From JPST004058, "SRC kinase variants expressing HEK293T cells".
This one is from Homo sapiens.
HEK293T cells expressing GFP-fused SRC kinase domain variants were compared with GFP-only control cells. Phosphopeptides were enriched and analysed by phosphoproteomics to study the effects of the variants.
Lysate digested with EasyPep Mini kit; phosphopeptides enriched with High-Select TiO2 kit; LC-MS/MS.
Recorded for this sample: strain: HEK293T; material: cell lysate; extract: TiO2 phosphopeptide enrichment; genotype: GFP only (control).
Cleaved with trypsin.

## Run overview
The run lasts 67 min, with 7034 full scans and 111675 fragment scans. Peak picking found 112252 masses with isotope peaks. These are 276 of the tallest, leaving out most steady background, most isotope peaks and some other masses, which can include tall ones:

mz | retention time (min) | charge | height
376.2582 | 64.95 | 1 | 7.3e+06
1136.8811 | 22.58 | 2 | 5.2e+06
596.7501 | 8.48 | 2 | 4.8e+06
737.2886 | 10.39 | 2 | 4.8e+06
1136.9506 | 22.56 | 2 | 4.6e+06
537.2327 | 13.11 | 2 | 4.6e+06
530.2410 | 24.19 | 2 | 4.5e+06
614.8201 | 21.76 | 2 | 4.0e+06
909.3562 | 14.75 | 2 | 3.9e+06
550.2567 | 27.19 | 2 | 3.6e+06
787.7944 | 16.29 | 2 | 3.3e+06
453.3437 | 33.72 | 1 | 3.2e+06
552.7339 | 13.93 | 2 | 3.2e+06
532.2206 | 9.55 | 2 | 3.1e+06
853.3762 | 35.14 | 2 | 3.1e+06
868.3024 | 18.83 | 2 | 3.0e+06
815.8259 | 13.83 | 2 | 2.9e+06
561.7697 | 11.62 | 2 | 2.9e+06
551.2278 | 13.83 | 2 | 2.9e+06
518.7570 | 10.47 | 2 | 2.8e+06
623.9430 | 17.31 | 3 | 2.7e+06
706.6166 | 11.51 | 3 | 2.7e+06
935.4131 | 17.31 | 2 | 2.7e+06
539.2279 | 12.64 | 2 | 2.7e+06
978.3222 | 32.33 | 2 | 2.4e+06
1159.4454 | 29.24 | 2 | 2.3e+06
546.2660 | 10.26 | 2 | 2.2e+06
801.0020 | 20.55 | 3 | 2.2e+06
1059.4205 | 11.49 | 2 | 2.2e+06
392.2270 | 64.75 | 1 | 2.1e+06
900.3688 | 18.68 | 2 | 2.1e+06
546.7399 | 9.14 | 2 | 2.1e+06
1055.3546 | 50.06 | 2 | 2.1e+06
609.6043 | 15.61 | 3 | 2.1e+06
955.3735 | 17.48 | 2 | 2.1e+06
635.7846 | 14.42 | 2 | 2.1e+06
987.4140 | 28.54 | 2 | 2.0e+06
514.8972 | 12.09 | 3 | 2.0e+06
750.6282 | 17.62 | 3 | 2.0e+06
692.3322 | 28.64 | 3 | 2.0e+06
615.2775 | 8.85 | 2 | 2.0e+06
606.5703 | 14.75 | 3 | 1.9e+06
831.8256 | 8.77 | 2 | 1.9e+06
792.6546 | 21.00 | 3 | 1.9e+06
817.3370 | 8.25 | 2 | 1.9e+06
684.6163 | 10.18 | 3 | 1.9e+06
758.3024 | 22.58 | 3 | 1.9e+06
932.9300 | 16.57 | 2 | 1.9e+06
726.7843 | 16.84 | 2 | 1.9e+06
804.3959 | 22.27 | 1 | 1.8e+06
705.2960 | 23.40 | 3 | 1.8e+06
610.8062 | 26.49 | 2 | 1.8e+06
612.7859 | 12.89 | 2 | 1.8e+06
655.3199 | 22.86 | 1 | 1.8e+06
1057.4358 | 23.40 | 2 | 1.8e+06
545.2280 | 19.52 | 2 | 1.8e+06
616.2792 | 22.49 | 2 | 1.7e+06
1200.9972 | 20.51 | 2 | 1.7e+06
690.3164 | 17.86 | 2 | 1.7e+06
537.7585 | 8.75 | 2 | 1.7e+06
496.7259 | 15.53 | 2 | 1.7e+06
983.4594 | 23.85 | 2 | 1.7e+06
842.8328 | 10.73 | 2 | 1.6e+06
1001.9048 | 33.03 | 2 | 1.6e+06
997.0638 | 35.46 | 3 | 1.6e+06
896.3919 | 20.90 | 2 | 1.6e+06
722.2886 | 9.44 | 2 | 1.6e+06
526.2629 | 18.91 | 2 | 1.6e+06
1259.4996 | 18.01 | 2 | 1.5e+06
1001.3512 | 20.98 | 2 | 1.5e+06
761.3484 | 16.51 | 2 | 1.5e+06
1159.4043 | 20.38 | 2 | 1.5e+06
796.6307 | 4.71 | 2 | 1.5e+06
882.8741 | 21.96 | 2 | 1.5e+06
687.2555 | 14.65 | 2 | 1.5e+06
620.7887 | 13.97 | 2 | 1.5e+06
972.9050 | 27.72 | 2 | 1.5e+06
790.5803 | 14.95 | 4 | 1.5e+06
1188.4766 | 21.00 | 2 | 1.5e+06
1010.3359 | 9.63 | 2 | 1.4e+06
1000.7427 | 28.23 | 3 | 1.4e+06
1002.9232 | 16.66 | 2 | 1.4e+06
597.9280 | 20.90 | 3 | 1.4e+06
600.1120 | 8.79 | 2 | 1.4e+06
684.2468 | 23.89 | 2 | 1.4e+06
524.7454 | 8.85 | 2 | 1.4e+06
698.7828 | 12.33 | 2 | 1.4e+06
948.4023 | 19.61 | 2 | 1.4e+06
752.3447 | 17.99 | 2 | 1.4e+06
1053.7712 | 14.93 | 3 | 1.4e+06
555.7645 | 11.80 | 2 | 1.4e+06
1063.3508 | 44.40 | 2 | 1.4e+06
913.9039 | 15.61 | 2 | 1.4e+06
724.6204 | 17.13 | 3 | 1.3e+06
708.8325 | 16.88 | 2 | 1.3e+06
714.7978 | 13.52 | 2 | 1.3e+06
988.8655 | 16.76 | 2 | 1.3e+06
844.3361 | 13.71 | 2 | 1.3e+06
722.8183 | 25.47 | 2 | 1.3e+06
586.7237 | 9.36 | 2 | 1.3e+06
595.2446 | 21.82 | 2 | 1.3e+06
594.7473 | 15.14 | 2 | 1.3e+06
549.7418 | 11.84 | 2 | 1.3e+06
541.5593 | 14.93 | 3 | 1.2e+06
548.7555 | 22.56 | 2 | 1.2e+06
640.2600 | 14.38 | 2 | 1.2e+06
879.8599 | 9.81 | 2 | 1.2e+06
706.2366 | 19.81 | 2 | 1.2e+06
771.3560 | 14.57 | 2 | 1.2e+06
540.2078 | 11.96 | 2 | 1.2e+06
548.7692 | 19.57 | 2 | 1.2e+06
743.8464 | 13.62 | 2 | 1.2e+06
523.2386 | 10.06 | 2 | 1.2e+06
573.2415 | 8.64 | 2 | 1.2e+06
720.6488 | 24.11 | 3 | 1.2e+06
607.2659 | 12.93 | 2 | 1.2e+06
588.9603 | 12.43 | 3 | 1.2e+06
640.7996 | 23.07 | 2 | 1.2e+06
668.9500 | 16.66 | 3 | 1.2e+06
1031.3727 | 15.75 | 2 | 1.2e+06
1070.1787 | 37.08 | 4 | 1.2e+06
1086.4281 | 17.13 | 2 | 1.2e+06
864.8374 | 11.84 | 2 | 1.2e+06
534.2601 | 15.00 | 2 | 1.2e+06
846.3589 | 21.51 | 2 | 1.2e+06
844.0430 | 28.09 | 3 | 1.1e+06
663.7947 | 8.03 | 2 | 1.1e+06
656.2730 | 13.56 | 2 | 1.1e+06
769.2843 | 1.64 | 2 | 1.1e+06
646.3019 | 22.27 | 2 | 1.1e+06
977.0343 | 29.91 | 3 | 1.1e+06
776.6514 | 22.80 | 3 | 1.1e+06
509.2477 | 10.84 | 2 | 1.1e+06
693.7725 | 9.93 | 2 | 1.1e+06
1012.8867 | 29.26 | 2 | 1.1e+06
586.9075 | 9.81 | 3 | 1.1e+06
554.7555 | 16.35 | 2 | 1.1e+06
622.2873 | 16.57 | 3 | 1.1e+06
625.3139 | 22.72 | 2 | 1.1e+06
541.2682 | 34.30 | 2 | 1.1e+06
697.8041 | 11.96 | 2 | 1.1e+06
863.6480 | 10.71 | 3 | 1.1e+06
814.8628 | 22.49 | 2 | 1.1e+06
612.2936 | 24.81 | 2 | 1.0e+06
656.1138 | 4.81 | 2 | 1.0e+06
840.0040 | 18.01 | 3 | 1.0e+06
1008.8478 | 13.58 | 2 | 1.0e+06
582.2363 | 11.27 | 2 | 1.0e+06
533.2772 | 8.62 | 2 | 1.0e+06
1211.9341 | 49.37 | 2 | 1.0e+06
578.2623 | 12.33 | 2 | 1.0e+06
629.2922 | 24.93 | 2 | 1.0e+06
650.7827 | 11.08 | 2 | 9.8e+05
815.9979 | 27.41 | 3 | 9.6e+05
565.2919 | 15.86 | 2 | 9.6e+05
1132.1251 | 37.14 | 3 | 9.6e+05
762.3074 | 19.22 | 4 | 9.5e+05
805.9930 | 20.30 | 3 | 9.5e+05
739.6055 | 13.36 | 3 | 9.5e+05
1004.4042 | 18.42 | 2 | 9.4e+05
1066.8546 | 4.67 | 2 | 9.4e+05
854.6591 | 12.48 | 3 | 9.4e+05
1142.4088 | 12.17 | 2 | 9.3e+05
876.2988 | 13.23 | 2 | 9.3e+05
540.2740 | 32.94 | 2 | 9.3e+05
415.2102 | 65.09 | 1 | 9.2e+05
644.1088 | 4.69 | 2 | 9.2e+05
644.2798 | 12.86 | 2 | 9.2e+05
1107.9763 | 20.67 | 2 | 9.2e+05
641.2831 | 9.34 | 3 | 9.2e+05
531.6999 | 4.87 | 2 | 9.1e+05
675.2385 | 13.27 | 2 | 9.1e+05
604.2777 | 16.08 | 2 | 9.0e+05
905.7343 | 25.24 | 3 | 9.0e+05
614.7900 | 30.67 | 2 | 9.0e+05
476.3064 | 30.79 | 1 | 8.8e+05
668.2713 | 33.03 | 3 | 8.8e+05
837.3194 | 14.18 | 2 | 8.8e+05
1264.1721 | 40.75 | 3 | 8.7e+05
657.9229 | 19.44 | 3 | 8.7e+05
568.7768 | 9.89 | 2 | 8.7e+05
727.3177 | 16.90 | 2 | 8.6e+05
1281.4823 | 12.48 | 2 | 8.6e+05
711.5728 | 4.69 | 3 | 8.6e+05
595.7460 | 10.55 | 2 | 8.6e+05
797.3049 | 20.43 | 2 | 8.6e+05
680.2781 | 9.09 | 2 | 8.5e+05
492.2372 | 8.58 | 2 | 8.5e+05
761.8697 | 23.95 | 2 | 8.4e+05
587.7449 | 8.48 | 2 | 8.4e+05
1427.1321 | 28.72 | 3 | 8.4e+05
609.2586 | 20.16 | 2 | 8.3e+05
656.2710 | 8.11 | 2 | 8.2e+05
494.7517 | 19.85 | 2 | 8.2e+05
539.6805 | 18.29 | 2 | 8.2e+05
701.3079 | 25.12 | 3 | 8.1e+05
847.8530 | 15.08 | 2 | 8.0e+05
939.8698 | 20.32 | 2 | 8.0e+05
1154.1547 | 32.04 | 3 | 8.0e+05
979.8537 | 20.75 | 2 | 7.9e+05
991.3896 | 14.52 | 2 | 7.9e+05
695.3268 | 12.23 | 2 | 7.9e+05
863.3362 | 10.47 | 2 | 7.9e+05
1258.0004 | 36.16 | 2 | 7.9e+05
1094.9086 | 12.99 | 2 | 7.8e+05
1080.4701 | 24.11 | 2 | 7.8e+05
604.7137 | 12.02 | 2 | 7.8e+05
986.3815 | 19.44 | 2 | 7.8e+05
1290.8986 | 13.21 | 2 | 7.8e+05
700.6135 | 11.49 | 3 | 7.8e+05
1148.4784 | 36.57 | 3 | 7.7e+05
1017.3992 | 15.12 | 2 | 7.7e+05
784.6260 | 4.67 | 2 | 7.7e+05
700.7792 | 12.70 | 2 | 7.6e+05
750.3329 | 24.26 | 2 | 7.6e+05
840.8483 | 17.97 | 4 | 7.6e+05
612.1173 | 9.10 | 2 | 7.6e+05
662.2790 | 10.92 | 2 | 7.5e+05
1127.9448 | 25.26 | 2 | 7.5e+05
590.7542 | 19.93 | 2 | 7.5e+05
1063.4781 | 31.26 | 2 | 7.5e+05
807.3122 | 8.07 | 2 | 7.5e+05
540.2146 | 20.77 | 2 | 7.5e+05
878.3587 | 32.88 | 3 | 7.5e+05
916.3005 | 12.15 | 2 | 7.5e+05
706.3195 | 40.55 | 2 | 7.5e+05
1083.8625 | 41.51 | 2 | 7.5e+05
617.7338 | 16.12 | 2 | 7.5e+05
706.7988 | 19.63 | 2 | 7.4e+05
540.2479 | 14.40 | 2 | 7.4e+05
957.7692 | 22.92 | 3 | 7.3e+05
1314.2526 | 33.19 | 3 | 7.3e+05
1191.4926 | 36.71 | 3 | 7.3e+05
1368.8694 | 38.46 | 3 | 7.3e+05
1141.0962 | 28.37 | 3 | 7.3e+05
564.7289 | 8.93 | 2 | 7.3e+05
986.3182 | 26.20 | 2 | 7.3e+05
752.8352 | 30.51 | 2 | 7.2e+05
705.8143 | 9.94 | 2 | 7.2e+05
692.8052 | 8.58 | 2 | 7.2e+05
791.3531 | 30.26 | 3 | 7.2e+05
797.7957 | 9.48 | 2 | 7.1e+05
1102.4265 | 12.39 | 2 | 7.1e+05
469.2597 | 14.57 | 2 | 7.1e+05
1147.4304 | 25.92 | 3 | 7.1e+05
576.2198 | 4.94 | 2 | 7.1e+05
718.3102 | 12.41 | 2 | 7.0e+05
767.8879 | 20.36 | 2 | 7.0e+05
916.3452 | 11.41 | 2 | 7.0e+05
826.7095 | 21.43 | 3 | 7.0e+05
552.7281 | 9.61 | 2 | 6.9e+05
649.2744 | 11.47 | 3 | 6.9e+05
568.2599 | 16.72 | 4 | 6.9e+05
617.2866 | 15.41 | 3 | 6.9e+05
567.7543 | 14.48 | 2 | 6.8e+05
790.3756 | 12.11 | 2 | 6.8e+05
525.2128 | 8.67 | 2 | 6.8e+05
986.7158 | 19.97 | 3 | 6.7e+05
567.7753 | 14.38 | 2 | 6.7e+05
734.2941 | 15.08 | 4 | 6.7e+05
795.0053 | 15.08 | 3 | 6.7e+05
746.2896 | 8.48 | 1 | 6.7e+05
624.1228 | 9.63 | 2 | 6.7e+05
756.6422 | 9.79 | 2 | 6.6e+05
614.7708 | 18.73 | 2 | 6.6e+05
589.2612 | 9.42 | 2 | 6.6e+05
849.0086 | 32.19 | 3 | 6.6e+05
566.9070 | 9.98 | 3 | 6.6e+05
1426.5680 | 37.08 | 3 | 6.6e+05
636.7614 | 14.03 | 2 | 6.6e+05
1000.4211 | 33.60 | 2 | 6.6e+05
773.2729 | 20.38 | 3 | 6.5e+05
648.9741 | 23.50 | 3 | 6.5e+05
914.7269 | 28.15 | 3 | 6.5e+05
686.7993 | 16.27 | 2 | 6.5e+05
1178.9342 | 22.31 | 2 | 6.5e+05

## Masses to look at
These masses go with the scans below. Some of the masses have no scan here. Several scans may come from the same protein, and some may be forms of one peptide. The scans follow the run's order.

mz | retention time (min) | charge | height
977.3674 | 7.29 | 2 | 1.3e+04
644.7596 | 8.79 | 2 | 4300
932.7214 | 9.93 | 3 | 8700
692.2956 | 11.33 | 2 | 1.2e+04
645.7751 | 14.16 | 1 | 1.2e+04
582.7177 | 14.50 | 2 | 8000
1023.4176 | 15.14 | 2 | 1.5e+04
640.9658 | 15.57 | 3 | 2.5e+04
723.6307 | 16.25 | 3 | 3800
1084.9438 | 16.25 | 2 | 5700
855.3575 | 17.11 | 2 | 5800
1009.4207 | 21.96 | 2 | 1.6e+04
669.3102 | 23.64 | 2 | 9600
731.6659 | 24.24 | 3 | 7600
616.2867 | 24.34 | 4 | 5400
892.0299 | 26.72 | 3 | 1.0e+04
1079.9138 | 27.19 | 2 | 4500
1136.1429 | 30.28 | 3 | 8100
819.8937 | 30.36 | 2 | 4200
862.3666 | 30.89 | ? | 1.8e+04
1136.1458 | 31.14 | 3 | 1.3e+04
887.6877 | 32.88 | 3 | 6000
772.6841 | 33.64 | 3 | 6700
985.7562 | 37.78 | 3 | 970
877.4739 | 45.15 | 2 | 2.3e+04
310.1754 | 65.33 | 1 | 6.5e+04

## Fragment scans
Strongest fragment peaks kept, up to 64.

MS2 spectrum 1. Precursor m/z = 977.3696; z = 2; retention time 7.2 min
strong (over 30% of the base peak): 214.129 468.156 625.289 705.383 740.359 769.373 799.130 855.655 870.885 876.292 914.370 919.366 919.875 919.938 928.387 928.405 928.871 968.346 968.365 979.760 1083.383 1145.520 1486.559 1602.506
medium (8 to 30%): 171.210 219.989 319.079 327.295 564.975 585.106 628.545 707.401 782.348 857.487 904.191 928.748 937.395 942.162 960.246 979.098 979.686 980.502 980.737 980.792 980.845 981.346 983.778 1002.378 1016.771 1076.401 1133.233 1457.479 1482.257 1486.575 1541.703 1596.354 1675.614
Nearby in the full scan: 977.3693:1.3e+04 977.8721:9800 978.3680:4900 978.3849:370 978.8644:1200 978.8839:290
Rank 1: RGSS(ph)SSS(ph)PEHSASSDSTK
Match probability: 20%
Alternative assignments: RGS(ph)SSSS(ph)PEHSASSDSTK (10%); RGSSSS(ph)S(ph)PEHSASSDSTK (5%); RGSS(ph)S(ph)SSPEHSASSDSTK (5%); another sequence or form (60%)
Protein: Ubiquitin carboxyl-terminal hydrolase 36 (USP36, Q9P275), if the peptide is right
Interpreted peaks for the first candidate: {"214.13": "b2", "468.16": "b4", "782.35": "y8", "928.39": "prec-H3PO4^2", "968.37": "prec-H2O^2", "1145.52": "y11", "1486.58": "y14", "1602.51": "b15-NH3"}

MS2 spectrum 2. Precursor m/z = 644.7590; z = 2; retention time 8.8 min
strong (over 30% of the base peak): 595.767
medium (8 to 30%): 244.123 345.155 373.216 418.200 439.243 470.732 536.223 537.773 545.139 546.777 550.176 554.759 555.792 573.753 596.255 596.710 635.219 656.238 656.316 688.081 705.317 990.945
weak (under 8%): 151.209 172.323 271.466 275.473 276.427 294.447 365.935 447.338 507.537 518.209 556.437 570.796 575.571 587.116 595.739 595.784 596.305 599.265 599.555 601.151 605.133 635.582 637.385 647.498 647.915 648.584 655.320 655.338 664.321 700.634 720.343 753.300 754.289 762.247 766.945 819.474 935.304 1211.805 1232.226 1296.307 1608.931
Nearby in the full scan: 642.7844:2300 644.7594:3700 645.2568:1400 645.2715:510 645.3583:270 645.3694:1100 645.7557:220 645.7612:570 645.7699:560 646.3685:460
Rank 1: T(ph)PRTPAS(ph)QDR
Match probability: 70%
Alternative assignments: TPRT(ph)PAS(ph)QDR (15%); another sequence or form (15%)
Protein: Cell division cycle 5-like protein (CDC5L, Q99459)
Interpreted peaks for the first candidate: {"418.20": "y3", "518.21": "b4-H2O", "536.22": "b4", "595.77": "prec-H3PO4^2", "655.32": "y6-H3PO4", "656.24": "y5", "753.30": "y6"}

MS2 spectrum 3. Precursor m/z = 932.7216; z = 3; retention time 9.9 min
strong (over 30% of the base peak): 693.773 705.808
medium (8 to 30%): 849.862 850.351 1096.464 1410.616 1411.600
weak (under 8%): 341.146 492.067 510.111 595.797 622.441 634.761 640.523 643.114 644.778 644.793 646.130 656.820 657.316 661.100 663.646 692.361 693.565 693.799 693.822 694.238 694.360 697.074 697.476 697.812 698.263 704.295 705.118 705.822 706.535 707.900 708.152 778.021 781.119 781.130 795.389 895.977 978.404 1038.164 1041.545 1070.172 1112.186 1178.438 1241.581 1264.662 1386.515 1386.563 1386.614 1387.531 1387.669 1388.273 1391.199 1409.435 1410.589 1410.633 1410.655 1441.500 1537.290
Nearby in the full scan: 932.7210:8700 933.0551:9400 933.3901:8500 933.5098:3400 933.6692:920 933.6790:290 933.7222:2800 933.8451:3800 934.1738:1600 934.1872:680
Rank 1: none found

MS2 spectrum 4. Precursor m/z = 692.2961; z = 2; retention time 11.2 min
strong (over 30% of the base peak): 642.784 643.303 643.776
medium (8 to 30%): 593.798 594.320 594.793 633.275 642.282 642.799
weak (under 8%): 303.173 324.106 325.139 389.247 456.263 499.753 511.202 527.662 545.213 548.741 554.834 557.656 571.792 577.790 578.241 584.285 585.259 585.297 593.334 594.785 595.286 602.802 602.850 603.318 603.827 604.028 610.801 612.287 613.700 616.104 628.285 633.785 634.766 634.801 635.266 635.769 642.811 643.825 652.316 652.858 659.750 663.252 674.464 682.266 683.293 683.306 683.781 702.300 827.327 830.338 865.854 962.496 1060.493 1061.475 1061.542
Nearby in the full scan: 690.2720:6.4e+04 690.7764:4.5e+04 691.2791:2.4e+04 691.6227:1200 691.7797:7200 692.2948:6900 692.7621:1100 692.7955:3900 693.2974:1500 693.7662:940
Rank 1: RS(ph)PPPSPTT(ph)QR
Match probability: 30%
Alternative assignments: RS(ph)PPPS(ph)PTTQR (30%); RS(ph)PPPSPT(ph)TQR (25%)
Protein: Dynamin-3 (DNM3, Q9UQ16)
Interpreted peaks for the first candidate: {"303.17": "y2", "324.11": "b2", "643.30": "prec-H3PO4^2", "683.29": "prec-H2O^2", "683.78": "prec-NH3^2", "702.30": "b6", "962.50": "y9-H3PO4", "1060.49": "y9"}

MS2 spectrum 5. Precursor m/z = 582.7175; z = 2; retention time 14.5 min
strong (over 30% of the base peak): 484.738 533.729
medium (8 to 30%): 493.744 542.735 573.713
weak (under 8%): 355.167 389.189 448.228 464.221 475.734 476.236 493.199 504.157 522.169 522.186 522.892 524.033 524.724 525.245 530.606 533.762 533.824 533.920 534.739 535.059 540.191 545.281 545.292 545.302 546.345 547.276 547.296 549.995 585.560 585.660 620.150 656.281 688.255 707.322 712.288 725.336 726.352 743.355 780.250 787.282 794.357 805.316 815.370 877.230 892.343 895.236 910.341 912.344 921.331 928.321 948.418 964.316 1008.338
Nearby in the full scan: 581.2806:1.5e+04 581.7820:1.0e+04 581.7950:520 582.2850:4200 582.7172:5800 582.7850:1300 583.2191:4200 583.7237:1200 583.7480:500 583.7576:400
Rank 1: RS(ph)ES(ph)PC(cam)LR
Match probability: 99%
Protein: DNA-binding protein SATB2 (SATB2, Q9UPW6)
Interpreted peaks: {"355.17": "b3-H3PO4", "448.23": "y3", "522.17": "b4-H3PO4", "533.73": "prec-H3PO4^2", "545.29": "y4", "573.71": "prec-H2O^2", "620.15": "b4", "712.29": "y5", "743.36": "y6-H3PO4", "877.23": "b6", "892.34": "b7-H3PO4", "910.34": "y7-H3PO4", "1008.34": "y7"}

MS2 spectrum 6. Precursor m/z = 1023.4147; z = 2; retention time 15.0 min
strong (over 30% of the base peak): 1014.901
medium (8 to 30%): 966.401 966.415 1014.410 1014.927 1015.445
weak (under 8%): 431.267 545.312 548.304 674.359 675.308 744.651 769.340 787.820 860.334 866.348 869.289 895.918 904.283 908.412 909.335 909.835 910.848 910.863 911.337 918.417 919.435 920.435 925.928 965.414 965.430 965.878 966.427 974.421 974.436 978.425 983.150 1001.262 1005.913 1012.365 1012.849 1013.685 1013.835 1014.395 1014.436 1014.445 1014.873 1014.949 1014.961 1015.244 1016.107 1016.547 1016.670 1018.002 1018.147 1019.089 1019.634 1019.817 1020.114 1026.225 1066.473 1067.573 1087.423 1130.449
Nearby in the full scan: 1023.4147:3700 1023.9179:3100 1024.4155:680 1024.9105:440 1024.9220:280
Rank 1: QPTVAS(ph)PAES(ph)DEENRQK
Match probability: 70%
Alternative assignments: QPT(ph)VASPAES(ph)DEENRQK (15%); another sequence or form (15%)
Protein: DNA-binding protein SATB1 (SATB1, Q01826)
Interpreted peaks for the first candidate: {"431.27": "y3", "545.31": "y4", "674.36": "y5", "860.33": "y14^2", "910.86": "y15^2", "918.42": "y7", "974.42": "prec-H3PO4^2", "1014.41": "prec-H2O^2", "1014.90": "prec-NH3^2"}

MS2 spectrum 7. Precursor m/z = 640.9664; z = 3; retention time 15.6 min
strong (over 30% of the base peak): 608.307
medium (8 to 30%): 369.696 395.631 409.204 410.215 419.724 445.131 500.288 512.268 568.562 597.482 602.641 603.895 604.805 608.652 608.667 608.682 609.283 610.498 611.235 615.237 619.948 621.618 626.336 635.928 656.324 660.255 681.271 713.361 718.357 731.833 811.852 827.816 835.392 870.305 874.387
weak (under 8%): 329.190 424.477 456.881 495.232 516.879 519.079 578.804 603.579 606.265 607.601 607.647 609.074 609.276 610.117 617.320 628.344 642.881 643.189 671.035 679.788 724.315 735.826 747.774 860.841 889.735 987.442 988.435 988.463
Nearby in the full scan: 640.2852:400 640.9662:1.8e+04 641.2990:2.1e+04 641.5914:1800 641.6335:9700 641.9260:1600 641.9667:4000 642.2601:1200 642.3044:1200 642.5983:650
Rank 1: RTAS(ph)NPKVENEDEPVR
Match probability: 75%
Alternative assignments: RT(ph)ASNPKVENEDEPVR (15%)
Protein: Isoform 2 of Phosphatidylinositol 4-kinase beta (PI4KB, Q9UBF8-2)
Interpreted peaks for the first candidate: {"329.19": "b3", "500.29": "y4", "512.27": "b5-H3PO4", "604.81": "b11-H3PO4^2", "608.31": "prec-H3PO4^3", "656.32": "y11^2", "713.36": "y12^2", "835.39": "b7", "874.39": "y15-NH3^2", "987.44": "y8"}

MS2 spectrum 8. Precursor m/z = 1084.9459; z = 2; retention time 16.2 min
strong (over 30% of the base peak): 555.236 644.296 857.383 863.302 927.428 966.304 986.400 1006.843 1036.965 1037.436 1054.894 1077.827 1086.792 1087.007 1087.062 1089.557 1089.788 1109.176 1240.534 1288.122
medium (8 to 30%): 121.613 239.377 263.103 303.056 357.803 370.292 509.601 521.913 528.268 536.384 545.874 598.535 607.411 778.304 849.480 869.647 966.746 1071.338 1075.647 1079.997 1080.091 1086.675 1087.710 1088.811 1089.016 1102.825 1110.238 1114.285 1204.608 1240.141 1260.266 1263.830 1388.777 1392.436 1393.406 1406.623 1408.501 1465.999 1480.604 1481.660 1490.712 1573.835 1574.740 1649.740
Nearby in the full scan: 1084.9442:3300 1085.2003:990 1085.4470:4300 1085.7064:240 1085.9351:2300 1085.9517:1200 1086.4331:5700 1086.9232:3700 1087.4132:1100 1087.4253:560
Rank 1: SRSEPSPDAPESPSSC(cam)SPS(ph)K
Match probability: 35%
Alternative assignments: SRSEPSPDAPESPSSC(cam)S(ph)PSK (15%); SRSEPSPDAPESPS(ph)SC(cam)SPSK (5%); SRSEPSPDAPESPSS(ph)C(cam)SPSK (5%); another sequence or form (40%)
Protein: NHS-like protein 1 (NHSL1, Q5SYE7), if the peptide is right
Interpreted peaks for the first candidate: {"644.30": "b6", "927.43": "b9", "1240.53": "b12", "1406.62": "b14-H2O"}

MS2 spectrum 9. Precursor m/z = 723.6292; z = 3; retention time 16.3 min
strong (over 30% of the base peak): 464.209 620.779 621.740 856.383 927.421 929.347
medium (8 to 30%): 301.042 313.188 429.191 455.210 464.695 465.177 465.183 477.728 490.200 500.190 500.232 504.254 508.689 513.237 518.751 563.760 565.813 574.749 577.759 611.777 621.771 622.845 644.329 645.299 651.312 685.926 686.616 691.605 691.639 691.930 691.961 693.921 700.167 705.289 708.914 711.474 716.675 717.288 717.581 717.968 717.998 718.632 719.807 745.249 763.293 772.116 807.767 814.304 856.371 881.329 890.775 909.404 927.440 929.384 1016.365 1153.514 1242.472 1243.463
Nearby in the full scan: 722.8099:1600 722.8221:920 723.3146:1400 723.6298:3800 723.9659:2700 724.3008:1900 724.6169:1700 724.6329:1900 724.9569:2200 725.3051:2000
Rank 1: SRSEPSPDAPESPSSC(cam)S(ph)PSK
Match probability: 45%
Alternative assignments: SRSEPSPDAPESPSSC(cam)SPS(ph)K (30%); SRSEPSPDAPESPSS(ph)C(cam)SPSK (10%)
Protein: NHS-like protein 1 (NHSL1, Q5SYE7)
Interpreted peaks for the first candidate: {"313.19": "y3-H2O", "455.21": "b9-H2O^2", "464.21": "b9^2", "465.18": "y8^2", "508.69": "y9^2", "611.78": "b12-H2O^2", "620.78": "b12^2", "621.74": "y11^2", "717.97": "prec-NH3^3", "745.25": "y6", "763.29": "y14^2", "856.38": "b8", "909.40": "b9-H2O", "927.42": "b9", "929.35": "y8", "1016.37": "y9", "1153.51": "b11", "1242.47": "y11"}

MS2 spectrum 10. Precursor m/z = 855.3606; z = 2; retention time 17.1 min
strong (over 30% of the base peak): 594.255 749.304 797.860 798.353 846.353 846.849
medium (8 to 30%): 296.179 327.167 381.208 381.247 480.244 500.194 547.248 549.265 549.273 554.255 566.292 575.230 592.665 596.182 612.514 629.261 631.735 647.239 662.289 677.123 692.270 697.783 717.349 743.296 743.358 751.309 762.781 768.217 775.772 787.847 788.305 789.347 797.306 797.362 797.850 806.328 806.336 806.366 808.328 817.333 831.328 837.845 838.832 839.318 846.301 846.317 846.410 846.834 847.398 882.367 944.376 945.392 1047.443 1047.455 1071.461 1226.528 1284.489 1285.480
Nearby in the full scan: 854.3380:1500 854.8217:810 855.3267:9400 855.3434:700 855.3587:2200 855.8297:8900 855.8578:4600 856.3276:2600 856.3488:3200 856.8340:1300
Rank 1: QPTVAS(ph)PAESDEENR
Match probability: 90%
Protein: DNA-binding protein SATB1 (SATB1, Q01826)
Interpreted peaks: {"327.17": "b3", "480.24": "b5-NH3", "547.25": "y4", "566.29": "b6-H3PO4", "647.24": "b6-NH3", "692.27": "y12^2", "749.30": "y6", "806.37": "prec-H3PO4^2", "846.35": "prec-H2O^2", "846.83": "prec-NH3^2", "846.85": "prec-H2O^2 isotope", "944.38": "b9-NH3", "1284.49": "y11"}

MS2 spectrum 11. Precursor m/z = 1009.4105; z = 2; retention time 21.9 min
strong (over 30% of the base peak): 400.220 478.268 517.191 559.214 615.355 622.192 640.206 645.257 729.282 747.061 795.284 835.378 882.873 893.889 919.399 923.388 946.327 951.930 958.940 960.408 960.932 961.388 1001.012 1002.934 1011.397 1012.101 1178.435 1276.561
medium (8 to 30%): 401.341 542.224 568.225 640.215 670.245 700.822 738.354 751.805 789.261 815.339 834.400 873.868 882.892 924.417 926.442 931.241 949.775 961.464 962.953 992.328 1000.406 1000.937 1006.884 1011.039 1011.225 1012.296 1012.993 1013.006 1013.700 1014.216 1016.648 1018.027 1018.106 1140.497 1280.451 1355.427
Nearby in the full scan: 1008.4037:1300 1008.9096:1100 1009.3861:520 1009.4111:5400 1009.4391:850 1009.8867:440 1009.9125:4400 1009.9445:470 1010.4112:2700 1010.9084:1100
Rank 1: DGGRSS(ph)PGGQDEGGFMAQGK
Match probability: 50%
Alternative assignments: DGGRS(ph)SPGGQDEGGFMAQGK (10%); another sequence or form (40%)
Protein: Paxillin (PXN, P49023), if the peptide is right
Interpreted peaks for the first candidate: {"542.22": "b6-H3PO4", "622.19": "b6-H2O", "640.21": "b6", "738.35": "y7", "923.39": "y18^2", "924.42": "y9", "960.41": "prec-H3PO4^2", "1000.41": "prec-H2O^2", "1280.45": "b13"}

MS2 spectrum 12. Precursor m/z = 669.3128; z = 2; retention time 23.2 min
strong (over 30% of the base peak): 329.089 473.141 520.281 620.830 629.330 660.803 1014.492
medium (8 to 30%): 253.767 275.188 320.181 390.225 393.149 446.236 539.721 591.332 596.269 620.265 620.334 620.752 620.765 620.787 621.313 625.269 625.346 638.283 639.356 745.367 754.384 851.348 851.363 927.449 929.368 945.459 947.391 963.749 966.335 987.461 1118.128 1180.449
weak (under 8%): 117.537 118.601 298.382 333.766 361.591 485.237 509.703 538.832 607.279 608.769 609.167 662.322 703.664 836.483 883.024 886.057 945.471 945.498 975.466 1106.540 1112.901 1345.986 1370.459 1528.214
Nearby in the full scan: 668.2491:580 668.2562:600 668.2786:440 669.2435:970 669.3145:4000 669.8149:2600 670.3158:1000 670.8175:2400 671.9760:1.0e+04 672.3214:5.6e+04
Rank 1: KPS(ph)PQAEEMLK
Match probability: 98%
Protein: MAD2L1-binding protein (MAD2L1BP, Q15013)
Interpreted peaks: {"393.15": "b3", "520.28": "y4", "539.72": "b9^2", "591.33": "b6-H3PO4", "596.27": "b10^2", "620.33": "prec-H3PO4^2", "660.80": "prec-NH3^2", "927.45": "y8-H2O", "929.37": "b8-H2O", "945.47": "y8", "947.39": "b8", "1014.49": "y9-H3PO4"}

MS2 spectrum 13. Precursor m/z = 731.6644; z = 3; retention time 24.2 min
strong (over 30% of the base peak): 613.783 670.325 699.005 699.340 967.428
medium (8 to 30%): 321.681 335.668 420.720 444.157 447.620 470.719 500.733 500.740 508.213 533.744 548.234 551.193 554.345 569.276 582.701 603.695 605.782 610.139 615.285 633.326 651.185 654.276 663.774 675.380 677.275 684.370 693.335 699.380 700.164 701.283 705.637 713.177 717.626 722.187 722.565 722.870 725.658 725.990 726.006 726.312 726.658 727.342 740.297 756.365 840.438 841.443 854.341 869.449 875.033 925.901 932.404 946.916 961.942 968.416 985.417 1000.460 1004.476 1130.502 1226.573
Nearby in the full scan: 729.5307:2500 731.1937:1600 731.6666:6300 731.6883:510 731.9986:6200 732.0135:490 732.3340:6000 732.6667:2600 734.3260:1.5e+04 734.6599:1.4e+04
Rank 1: STRS(ph)VENLPEC(cam)GITHEQR
Match probability: 45%
Alternative assignments: ST(ph)RSVENLPEC(cam)GITHEQR (20%); S(ph)TRSVENLPEC(cam)GITHEQR (20%)
Protein: Isoform 2 of Phosphatidylinositol 4-kinase beta (PI4KB, Q9UBF8-2) (or a close relative)
Interpreted peaks for the first candidate: {"335.67": "y5^2", "420.72": "y7^2", "444.16": "int PEC(cam)G", "500.73": "y8^2", "569.28": "y4", "613.78": "y10^2", "670.33": "y5", "677.28": "b11^2", "699.01": "prec-H3PO4^3", "725.66": "prec-H2O^3", "725.99": "prec-NH3^3", "727.34": "y12^2", "740.30": "b6", "756.37": "b7-H3PO4", "840.44": "y7", "854.34": "b7", "869.45": "b8-H3PO4", "967.43": "b8", "1000.46": "y8", "1004.48": "y17-H3PO4^2", "1226.57": "y10"}

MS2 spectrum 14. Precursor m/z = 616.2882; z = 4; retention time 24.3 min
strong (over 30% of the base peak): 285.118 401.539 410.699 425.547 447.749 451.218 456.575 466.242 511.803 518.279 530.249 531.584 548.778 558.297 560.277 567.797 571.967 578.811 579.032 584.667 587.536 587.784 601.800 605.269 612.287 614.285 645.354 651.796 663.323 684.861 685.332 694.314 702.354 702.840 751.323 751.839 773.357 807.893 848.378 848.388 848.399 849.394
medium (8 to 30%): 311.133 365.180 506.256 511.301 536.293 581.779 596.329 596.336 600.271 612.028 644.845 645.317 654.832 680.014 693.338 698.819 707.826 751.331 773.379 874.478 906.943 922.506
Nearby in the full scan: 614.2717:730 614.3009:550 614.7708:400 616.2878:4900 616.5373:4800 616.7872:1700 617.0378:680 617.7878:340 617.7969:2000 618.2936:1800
Rank 1: SGTT(ph)PKPVINST(ph)PGRT(ph)PLRDK
Match probability: 45%
Alternative assignments: S(ph)GTTPKPVINST(ph)PGRT(ph)PLRDK (15%); SGT(ph)TPKPVINST(ph)PGRT(ph)PLRDK (10%); another sequence or form (30%)
Protein: Cell division cycle 5-like protein (CDC5L, Q99459), if the peptide is right
Interpreted peaks for the first candidate: {"511.30": "y9-H3PO4^2", "511.80": "y9-H3PO4^2 isotope", "560.28": "y9^2", "581.78": "b11^2", "601.80": "y10-H3PO4^2", "612.03": "prec-NH3^4", "645.32": "y11-H3PO4^2", "694.31": "y11^2", "702.35": "y12-H3PO4^2", "751.33": "y12^2", "773.36": "y19^3", "848.39": "b8", "848.40": "y14-H2O^2"}

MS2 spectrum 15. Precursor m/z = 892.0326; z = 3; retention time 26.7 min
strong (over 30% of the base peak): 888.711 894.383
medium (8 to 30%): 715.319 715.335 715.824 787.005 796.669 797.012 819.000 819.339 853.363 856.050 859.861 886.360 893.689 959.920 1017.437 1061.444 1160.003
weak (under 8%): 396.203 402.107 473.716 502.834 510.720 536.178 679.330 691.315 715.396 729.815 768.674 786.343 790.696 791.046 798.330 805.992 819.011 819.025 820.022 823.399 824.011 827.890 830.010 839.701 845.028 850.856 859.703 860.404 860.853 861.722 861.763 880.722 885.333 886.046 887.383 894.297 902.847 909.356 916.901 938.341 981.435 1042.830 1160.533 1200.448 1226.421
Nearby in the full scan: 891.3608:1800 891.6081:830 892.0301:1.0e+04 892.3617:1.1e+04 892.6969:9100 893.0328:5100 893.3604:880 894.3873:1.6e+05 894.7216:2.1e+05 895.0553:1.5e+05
Rank 1: STS(ph)PTSDSISSSSSSADDHYEFATK
Match probability: 35%
Alternative assignments: S(ph)TSPTSDSISSSSSSADDHYEFATK (20%); another sequence or form (45%)
Protein: Forkhead box protein N3 (FOXN3, O00409), if the peptide is right
Interpreted peaks for the first candidate: {"536.18": "b5-H2O", "850.86": "y16-H2O^2", "859.86": "y16^2", "886.36": "prec-NH3^3", "938.34": "b9-H2O", "959.92": "y18^2", "1017.44": "y19^2", "1160.00": "y22^2"}

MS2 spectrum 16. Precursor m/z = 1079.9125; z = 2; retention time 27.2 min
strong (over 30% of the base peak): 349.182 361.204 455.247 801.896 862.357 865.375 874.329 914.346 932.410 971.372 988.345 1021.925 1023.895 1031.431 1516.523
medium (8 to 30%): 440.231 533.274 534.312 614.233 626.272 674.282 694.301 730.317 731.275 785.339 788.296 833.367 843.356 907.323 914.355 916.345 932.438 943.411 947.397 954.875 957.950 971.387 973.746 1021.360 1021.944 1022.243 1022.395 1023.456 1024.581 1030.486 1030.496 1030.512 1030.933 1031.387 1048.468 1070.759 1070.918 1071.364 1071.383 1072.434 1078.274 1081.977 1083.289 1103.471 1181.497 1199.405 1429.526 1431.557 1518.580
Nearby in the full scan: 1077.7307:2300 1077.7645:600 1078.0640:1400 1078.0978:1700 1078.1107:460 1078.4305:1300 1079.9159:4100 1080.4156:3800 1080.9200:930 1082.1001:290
Rank 1: SMNPNVSMVS(ph)SASSS(ph)PSSSR
Match probability: 50%
Alternative assignments: SMNPNVSMVS(ph)SASS(ph)SPSSSR (10%); SMNPNVSMVSS(ph)ASSS(ph)PSSSR (10%); SMNPNVSMVS(ph)SAS(ph)SSPSSSR (5%); another sequence or form (25%)
Protein: DNA-binding protein SATB2 (SATB2, Q9UPW6), if the peptide is right
Interpreted peaks for the first candidate: {"349.18": "y3", "533.27": "y5", "626.27": "b6-NH3", "730.32": "b7", "843.36": "b8-H2O", "874.33": "y8", "943.41": "b9-NH3", "1030.93": "prec-H3PO4^2", "1031.43": "prec-H3PO4^2 isotope", "1070.92": "prec-H2O^2", "1071.38": "prec-NH3^2", "1199.41": "y11", "1429.53": "y13", "1516.52": "y14"}

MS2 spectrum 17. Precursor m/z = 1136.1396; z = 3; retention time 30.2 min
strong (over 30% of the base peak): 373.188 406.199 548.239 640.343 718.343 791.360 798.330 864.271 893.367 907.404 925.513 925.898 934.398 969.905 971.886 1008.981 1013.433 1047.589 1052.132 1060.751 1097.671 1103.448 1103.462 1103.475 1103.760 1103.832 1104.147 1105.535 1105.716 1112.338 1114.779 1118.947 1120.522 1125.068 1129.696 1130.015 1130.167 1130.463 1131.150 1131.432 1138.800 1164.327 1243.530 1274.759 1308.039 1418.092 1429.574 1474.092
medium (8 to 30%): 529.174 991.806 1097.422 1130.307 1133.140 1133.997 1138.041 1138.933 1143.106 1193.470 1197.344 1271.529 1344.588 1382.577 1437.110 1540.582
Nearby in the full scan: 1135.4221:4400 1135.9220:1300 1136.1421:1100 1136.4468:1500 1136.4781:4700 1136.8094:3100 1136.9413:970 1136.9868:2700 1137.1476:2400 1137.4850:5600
Rank 1: AAFTT(ph)PDHAPLS(ph)PQSSVASSGSEQTEEQGSSR
Match probability: 15%
Alternative assignments: AAFTTPDHAPLS(ph)PQSSVASSGSEQT(ph)EEQGSSR (15%); AAFTT(ph)PDHAPLSPQSSVASSGSEQT(ph)EEQGSSR (10%); AAFT(ph)TPDHAPLS(ph)PQSSVASSGSEQTEEQGSSR (5%); another sequence or form (55%)
Protein: Protein Smaug homolog 2 (SAMD4B, Q5PRF9), if the peptide is right
Interpreted peaks for the first candidate: {"373.19": "b4-H2O", "406.20": "y4", "934.40": "b17^2", "969.91": "b18^2", "1013.43": "b19^2", "1103.48": "prec-H3PO4^3", "1130.46": "prec-NH3^3", "1193.47": "b23^2", "1243.53": "y24^2", "1271.53": "b12-H3PO4", "1308.04": "b25^2", "1418.09": "y27^2"}

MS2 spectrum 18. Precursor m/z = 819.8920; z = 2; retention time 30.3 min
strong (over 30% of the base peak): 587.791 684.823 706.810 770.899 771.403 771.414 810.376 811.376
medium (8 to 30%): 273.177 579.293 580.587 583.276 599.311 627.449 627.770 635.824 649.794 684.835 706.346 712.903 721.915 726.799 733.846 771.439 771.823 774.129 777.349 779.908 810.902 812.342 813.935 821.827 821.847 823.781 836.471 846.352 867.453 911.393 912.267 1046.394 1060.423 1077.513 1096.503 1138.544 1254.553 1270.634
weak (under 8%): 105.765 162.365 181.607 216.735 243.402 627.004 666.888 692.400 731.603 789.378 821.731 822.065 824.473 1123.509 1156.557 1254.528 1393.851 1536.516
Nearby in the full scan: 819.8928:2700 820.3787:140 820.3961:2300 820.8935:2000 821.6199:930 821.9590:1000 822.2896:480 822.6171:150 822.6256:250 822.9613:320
Rank 1: no reliable match

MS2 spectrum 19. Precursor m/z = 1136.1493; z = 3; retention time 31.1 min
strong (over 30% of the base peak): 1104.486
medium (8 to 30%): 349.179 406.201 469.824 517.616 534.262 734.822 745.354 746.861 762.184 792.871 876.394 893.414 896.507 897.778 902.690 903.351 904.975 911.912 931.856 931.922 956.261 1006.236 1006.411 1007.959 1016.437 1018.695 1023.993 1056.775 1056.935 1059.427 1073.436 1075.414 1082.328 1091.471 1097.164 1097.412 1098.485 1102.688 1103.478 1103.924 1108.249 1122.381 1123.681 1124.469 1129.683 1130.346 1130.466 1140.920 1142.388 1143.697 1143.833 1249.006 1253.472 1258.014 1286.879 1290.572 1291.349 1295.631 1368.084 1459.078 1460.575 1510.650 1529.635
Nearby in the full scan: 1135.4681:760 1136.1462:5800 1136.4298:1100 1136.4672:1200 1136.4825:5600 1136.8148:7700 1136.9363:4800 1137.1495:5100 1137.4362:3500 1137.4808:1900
Rank 1: AAFTTPDHAPLS(ph)PQSSVASSGSEQT(ph)EEQGSSR
Match probability: 15%
Alternative assignments: AAFTT(ph)PDHAPLSPQSSVASSGSEQT(ph)EEQGSSR (10%); another sequence or form (75%)
Protein: Protein Smaug homolog 2 (SAMD4B, Q5PRF9), if the peptide is right
Interpreted peaks for the first candidate: {"349.18": "y3", "406.20": "y4", "534.26": "y5", "903.35": "y17^2", "1007.96": "b20-H2O^2", "1059.43": "y20^2", "1103.48": "prec-H3PO4^3", "1104.49": "b23-H3PO4^2", "1130.47": "prec-NH3^3", "1529.64": "b29^2"}

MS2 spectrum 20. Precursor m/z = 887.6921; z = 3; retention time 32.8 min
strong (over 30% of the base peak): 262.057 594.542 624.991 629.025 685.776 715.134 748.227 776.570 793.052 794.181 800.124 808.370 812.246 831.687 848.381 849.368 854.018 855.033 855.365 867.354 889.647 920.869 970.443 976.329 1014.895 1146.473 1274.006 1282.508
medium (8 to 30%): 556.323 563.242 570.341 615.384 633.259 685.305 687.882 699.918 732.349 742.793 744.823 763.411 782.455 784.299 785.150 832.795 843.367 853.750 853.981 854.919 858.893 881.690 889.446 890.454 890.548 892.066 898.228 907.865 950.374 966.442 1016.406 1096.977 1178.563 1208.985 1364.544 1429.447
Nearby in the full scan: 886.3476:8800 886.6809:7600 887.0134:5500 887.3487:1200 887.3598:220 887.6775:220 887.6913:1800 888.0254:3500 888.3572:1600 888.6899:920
Rank 1: PTGDFDSKPS(ph)WADQVEEEGEDDK
Match probability: 85%
Alternative assignments: PTGDFDS(ph)KPSWADQVEEEGEDDK (5%)
Protein: Eukaryotic translation initiation factor 3 subunit G (EIF3G, O75821)
Interpreted peaks for the first candidate: {"633.26": "b6", "742.79": "b13^2", "848.38": "b8", "855.03": "prec-H3PO4^3", "855.37": "prec-H3PO4^3 isotope", "881.69": "prec-H2O^3", "920.87": "b16^2", "950.37": "y8", "1014.90": "y17^2", "1096.98": "y19-H3PO4^2", "1208.99": "b22-H3PO4^2", "1274.01": "y22-NH3^2", "1282.51": "y22^2"}

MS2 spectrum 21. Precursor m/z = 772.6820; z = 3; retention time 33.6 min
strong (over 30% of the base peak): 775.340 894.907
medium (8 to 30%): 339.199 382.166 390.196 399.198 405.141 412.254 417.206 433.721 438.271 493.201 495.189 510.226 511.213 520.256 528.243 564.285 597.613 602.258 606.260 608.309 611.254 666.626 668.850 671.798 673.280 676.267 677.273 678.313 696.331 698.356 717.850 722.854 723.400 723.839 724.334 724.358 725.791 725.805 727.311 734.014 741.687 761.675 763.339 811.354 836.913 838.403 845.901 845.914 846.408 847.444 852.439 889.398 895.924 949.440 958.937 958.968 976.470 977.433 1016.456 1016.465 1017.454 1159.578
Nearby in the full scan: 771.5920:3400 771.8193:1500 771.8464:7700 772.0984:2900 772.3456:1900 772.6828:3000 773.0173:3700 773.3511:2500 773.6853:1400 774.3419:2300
Rank 1: EGVNQPAAVVMEDSS(ph)PHEALR
Match probability: 85%
Alternative assignments: another sequence or form (15%)
Protein: Leucine zipper protein 1 (LUZP1, Q86V48)
Interpreted peaks: {"382.17": "b4-H2O", "399.20": "int GVNQ", "438.27": "int PAAVV", "510.23": "b5-H2O", "511.21": "b5-NH3", "528.24": "b5", "608.31": "y5-NH3", "676.27": "y11^2", "678.31": "b7-H2O", "696.33": "b7", "725.81": "y12^2", "775.34": "y13^2", "845.91": "y16-H3PO4^2", "889.40": "y7", "894.91": "y16^2", "958.94": "y17^2"}

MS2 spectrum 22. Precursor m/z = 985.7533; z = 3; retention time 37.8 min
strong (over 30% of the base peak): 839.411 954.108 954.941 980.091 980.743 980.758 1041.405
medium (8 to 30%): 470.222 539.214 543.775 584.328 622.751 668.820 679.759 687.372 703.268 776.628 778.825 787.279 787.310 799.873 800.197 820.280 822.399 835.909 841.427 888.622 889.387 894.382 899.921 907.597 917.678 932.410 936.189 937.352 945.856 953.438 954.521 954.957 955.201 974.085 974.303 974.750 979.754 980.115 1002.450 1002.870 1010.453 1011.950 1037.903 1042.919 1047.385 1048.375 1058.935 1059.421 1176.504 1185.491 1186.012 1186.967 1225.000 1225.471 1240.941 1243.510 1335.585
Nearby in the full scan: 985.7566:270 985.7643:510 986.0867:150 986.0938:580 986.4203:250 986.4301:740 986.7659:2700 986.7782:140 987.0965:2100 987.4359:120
Rank 1: EQHLS(ph)ENEPVDTNSDNNLFTDTDLK
Match probability: 60%
Alternative assignments: another sequence or form (40%)
Protein: Nibrin (NBN, O60934), if the peptide is right
Interpreted peaks: {"679.76": "b11^2", "787.28": "b6-NH3", "787.31": "b13^2", "822.40": "y7-NH3", "839.41": "y7", "954.94": "y17^2", "979.75": "prec-H2O^3", "980.09": "prec-NH3^3", "1010.45": "y18-H2O^2", "1047.39": "b8", "1058.94": "b18^2", "1225.47": "b10-H2O", "1243.51": "b10"}

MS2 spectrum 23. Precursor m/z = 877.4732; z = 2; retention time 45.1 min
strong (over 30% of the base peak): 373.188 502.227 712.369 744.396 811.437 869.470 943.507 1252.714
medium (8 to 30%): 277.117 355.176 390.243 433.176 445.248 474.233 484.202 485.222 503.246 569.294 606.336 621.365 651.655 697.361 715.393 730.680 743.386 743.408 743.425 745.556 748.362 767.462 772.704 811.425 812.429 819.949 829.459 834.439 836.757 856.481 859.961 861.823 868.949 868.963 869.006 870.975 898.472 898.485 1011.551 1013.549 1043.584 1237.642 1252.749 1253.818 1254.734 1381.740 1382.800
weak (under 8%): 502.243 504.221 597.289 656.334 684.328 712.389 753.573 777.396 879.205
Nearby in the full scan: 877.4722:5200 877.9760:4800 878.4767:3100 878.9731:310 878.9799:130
Rank 1: SVSVAISLEGVHVVDSR
Match probability: 45%
Alternative assignments: VTLEGPSATAPASSPGLAK (20%); another sequence or form (35%)
Protein: Putative FERM domain-containing protein FRMD8P1 (FRMD8P1, Q9BZ68), if the peptide is right
Interpreted peaks for the first candidate: {"712.37": "y6", "811.44": "y7", "868.96": "prec-NH3^2", "943.51": "b10", "1381.74": "y13"}

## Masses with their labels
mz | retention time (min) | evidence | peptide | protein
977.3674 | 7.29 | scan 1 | RGSS(ph)SSS(ph)PEHSASSDSTK (only a guess) | USP36, if the peptide is right
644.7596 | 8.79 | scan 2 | T(ph)PRTPAS(ph)QDR (site uncertain) | CDC5L
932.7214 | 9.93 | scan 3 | unknown | -
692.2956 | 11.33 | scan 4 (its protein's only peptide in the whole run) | RS(ph)PPPSPTT(ph)QR (site uncertain) | DNM3 (rests on one peptide)
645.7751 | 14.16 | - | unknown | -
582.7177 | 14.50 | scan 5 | RS(ph)ES(ph)PC(cam)LR | SATB2
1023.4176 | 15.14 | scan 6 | QPTVAS(ph)PAES(ph)DEENRQK (site uncertain) | SATB1
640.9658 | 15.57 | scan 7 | RTAS(ph)NPKVENEDEPVR (site uncertain) | PI4KB
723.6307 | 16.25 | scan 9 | SRSEPSPDAPESPSSC(cam)S(ph)PSK (site uncertain) | NHSL1
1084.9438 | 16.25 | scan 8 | SRSEPSPDAPESPSSC(cam)SPS(ph)K (only a guess) | NHSL1, if the peptide is right
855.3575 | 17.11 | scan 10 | QPTVAS(ph)PAESDEENR | SATB1
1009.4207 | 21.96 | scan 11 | DGGRSS(ph)PGGQDEGGFMAQGK (only a guess) | PXN, if the peptide is right
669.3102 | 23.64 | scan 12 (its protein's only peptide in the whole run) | KPS(ph)PQAEEMLK | MAD2L1BP (rests on one peptide)
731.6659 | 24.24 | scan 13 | STRS(ph)VENLPEC(cam)GITHEQR (site uncertain) | PI4KB (or a close relative)
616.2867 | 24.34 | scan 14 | SGTT(ph)PKPVINST(ph)PGRT(ph)PLRDK (only a guess) | CDC5L, if the peptide is right
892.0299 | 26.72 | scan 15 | STS(ph)PTSDSISSSSSSADDHYEFATK (only a guess) | FOXN3, if the peptide is right
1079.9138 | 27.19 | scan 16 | SMNPNVSMVS(ph)SASSS(ph)PSSSR (uncertain) | SATB2, if the peptide is right
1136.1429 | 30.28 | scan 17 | AAFTT(ph)PDHAPLS(ph)PQSSVASSGSEQTEEQGSSR (only a guess) | SAMD4B, if the peptide is right
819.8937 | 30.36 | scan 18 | unknown | -
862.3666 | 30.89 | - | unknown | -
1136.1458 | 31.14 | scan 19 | AAFTTPDHAPLS(ph)PQSSVASSGSEQT(ph)EEQGSSR (only a guess) | SAMD4B, if the peptide is right
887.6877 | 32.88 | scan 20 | PTGDFDSKPS(ph)WADQVEEEGEDDK (site uncertain) | EIF3G
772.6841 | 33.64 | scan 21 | EGVNQPAAVVMEDSS(ph)PHEALR | LUZP1
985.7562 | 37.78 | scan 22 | EQHLS(ph)ENEPVDTNSDNNLFTDTDLK (uncertain) | NBN, if the peptide is right
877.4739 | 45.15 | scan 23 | SVSVAISLEGVHVVDSR (only a guess) | FRMD8P1, if the peptide is right
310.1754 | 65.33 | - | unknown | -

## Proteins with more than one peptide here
- Scans 6 and 10: 2 peptides of DNA-binding protein SATB1 (SATB1, Q01826). These scans cover residues 628-644 of its 763 residues.
- Scans 7 and 13: 2 peptides of Isoform 2 of Phosphatidylinositol 4-kinase beta (PI4KB, Q9UBF8-2). These scans cover residues 291-306 and 410-427 of its 801 residues. 1 of the peptides could also come from a close relative.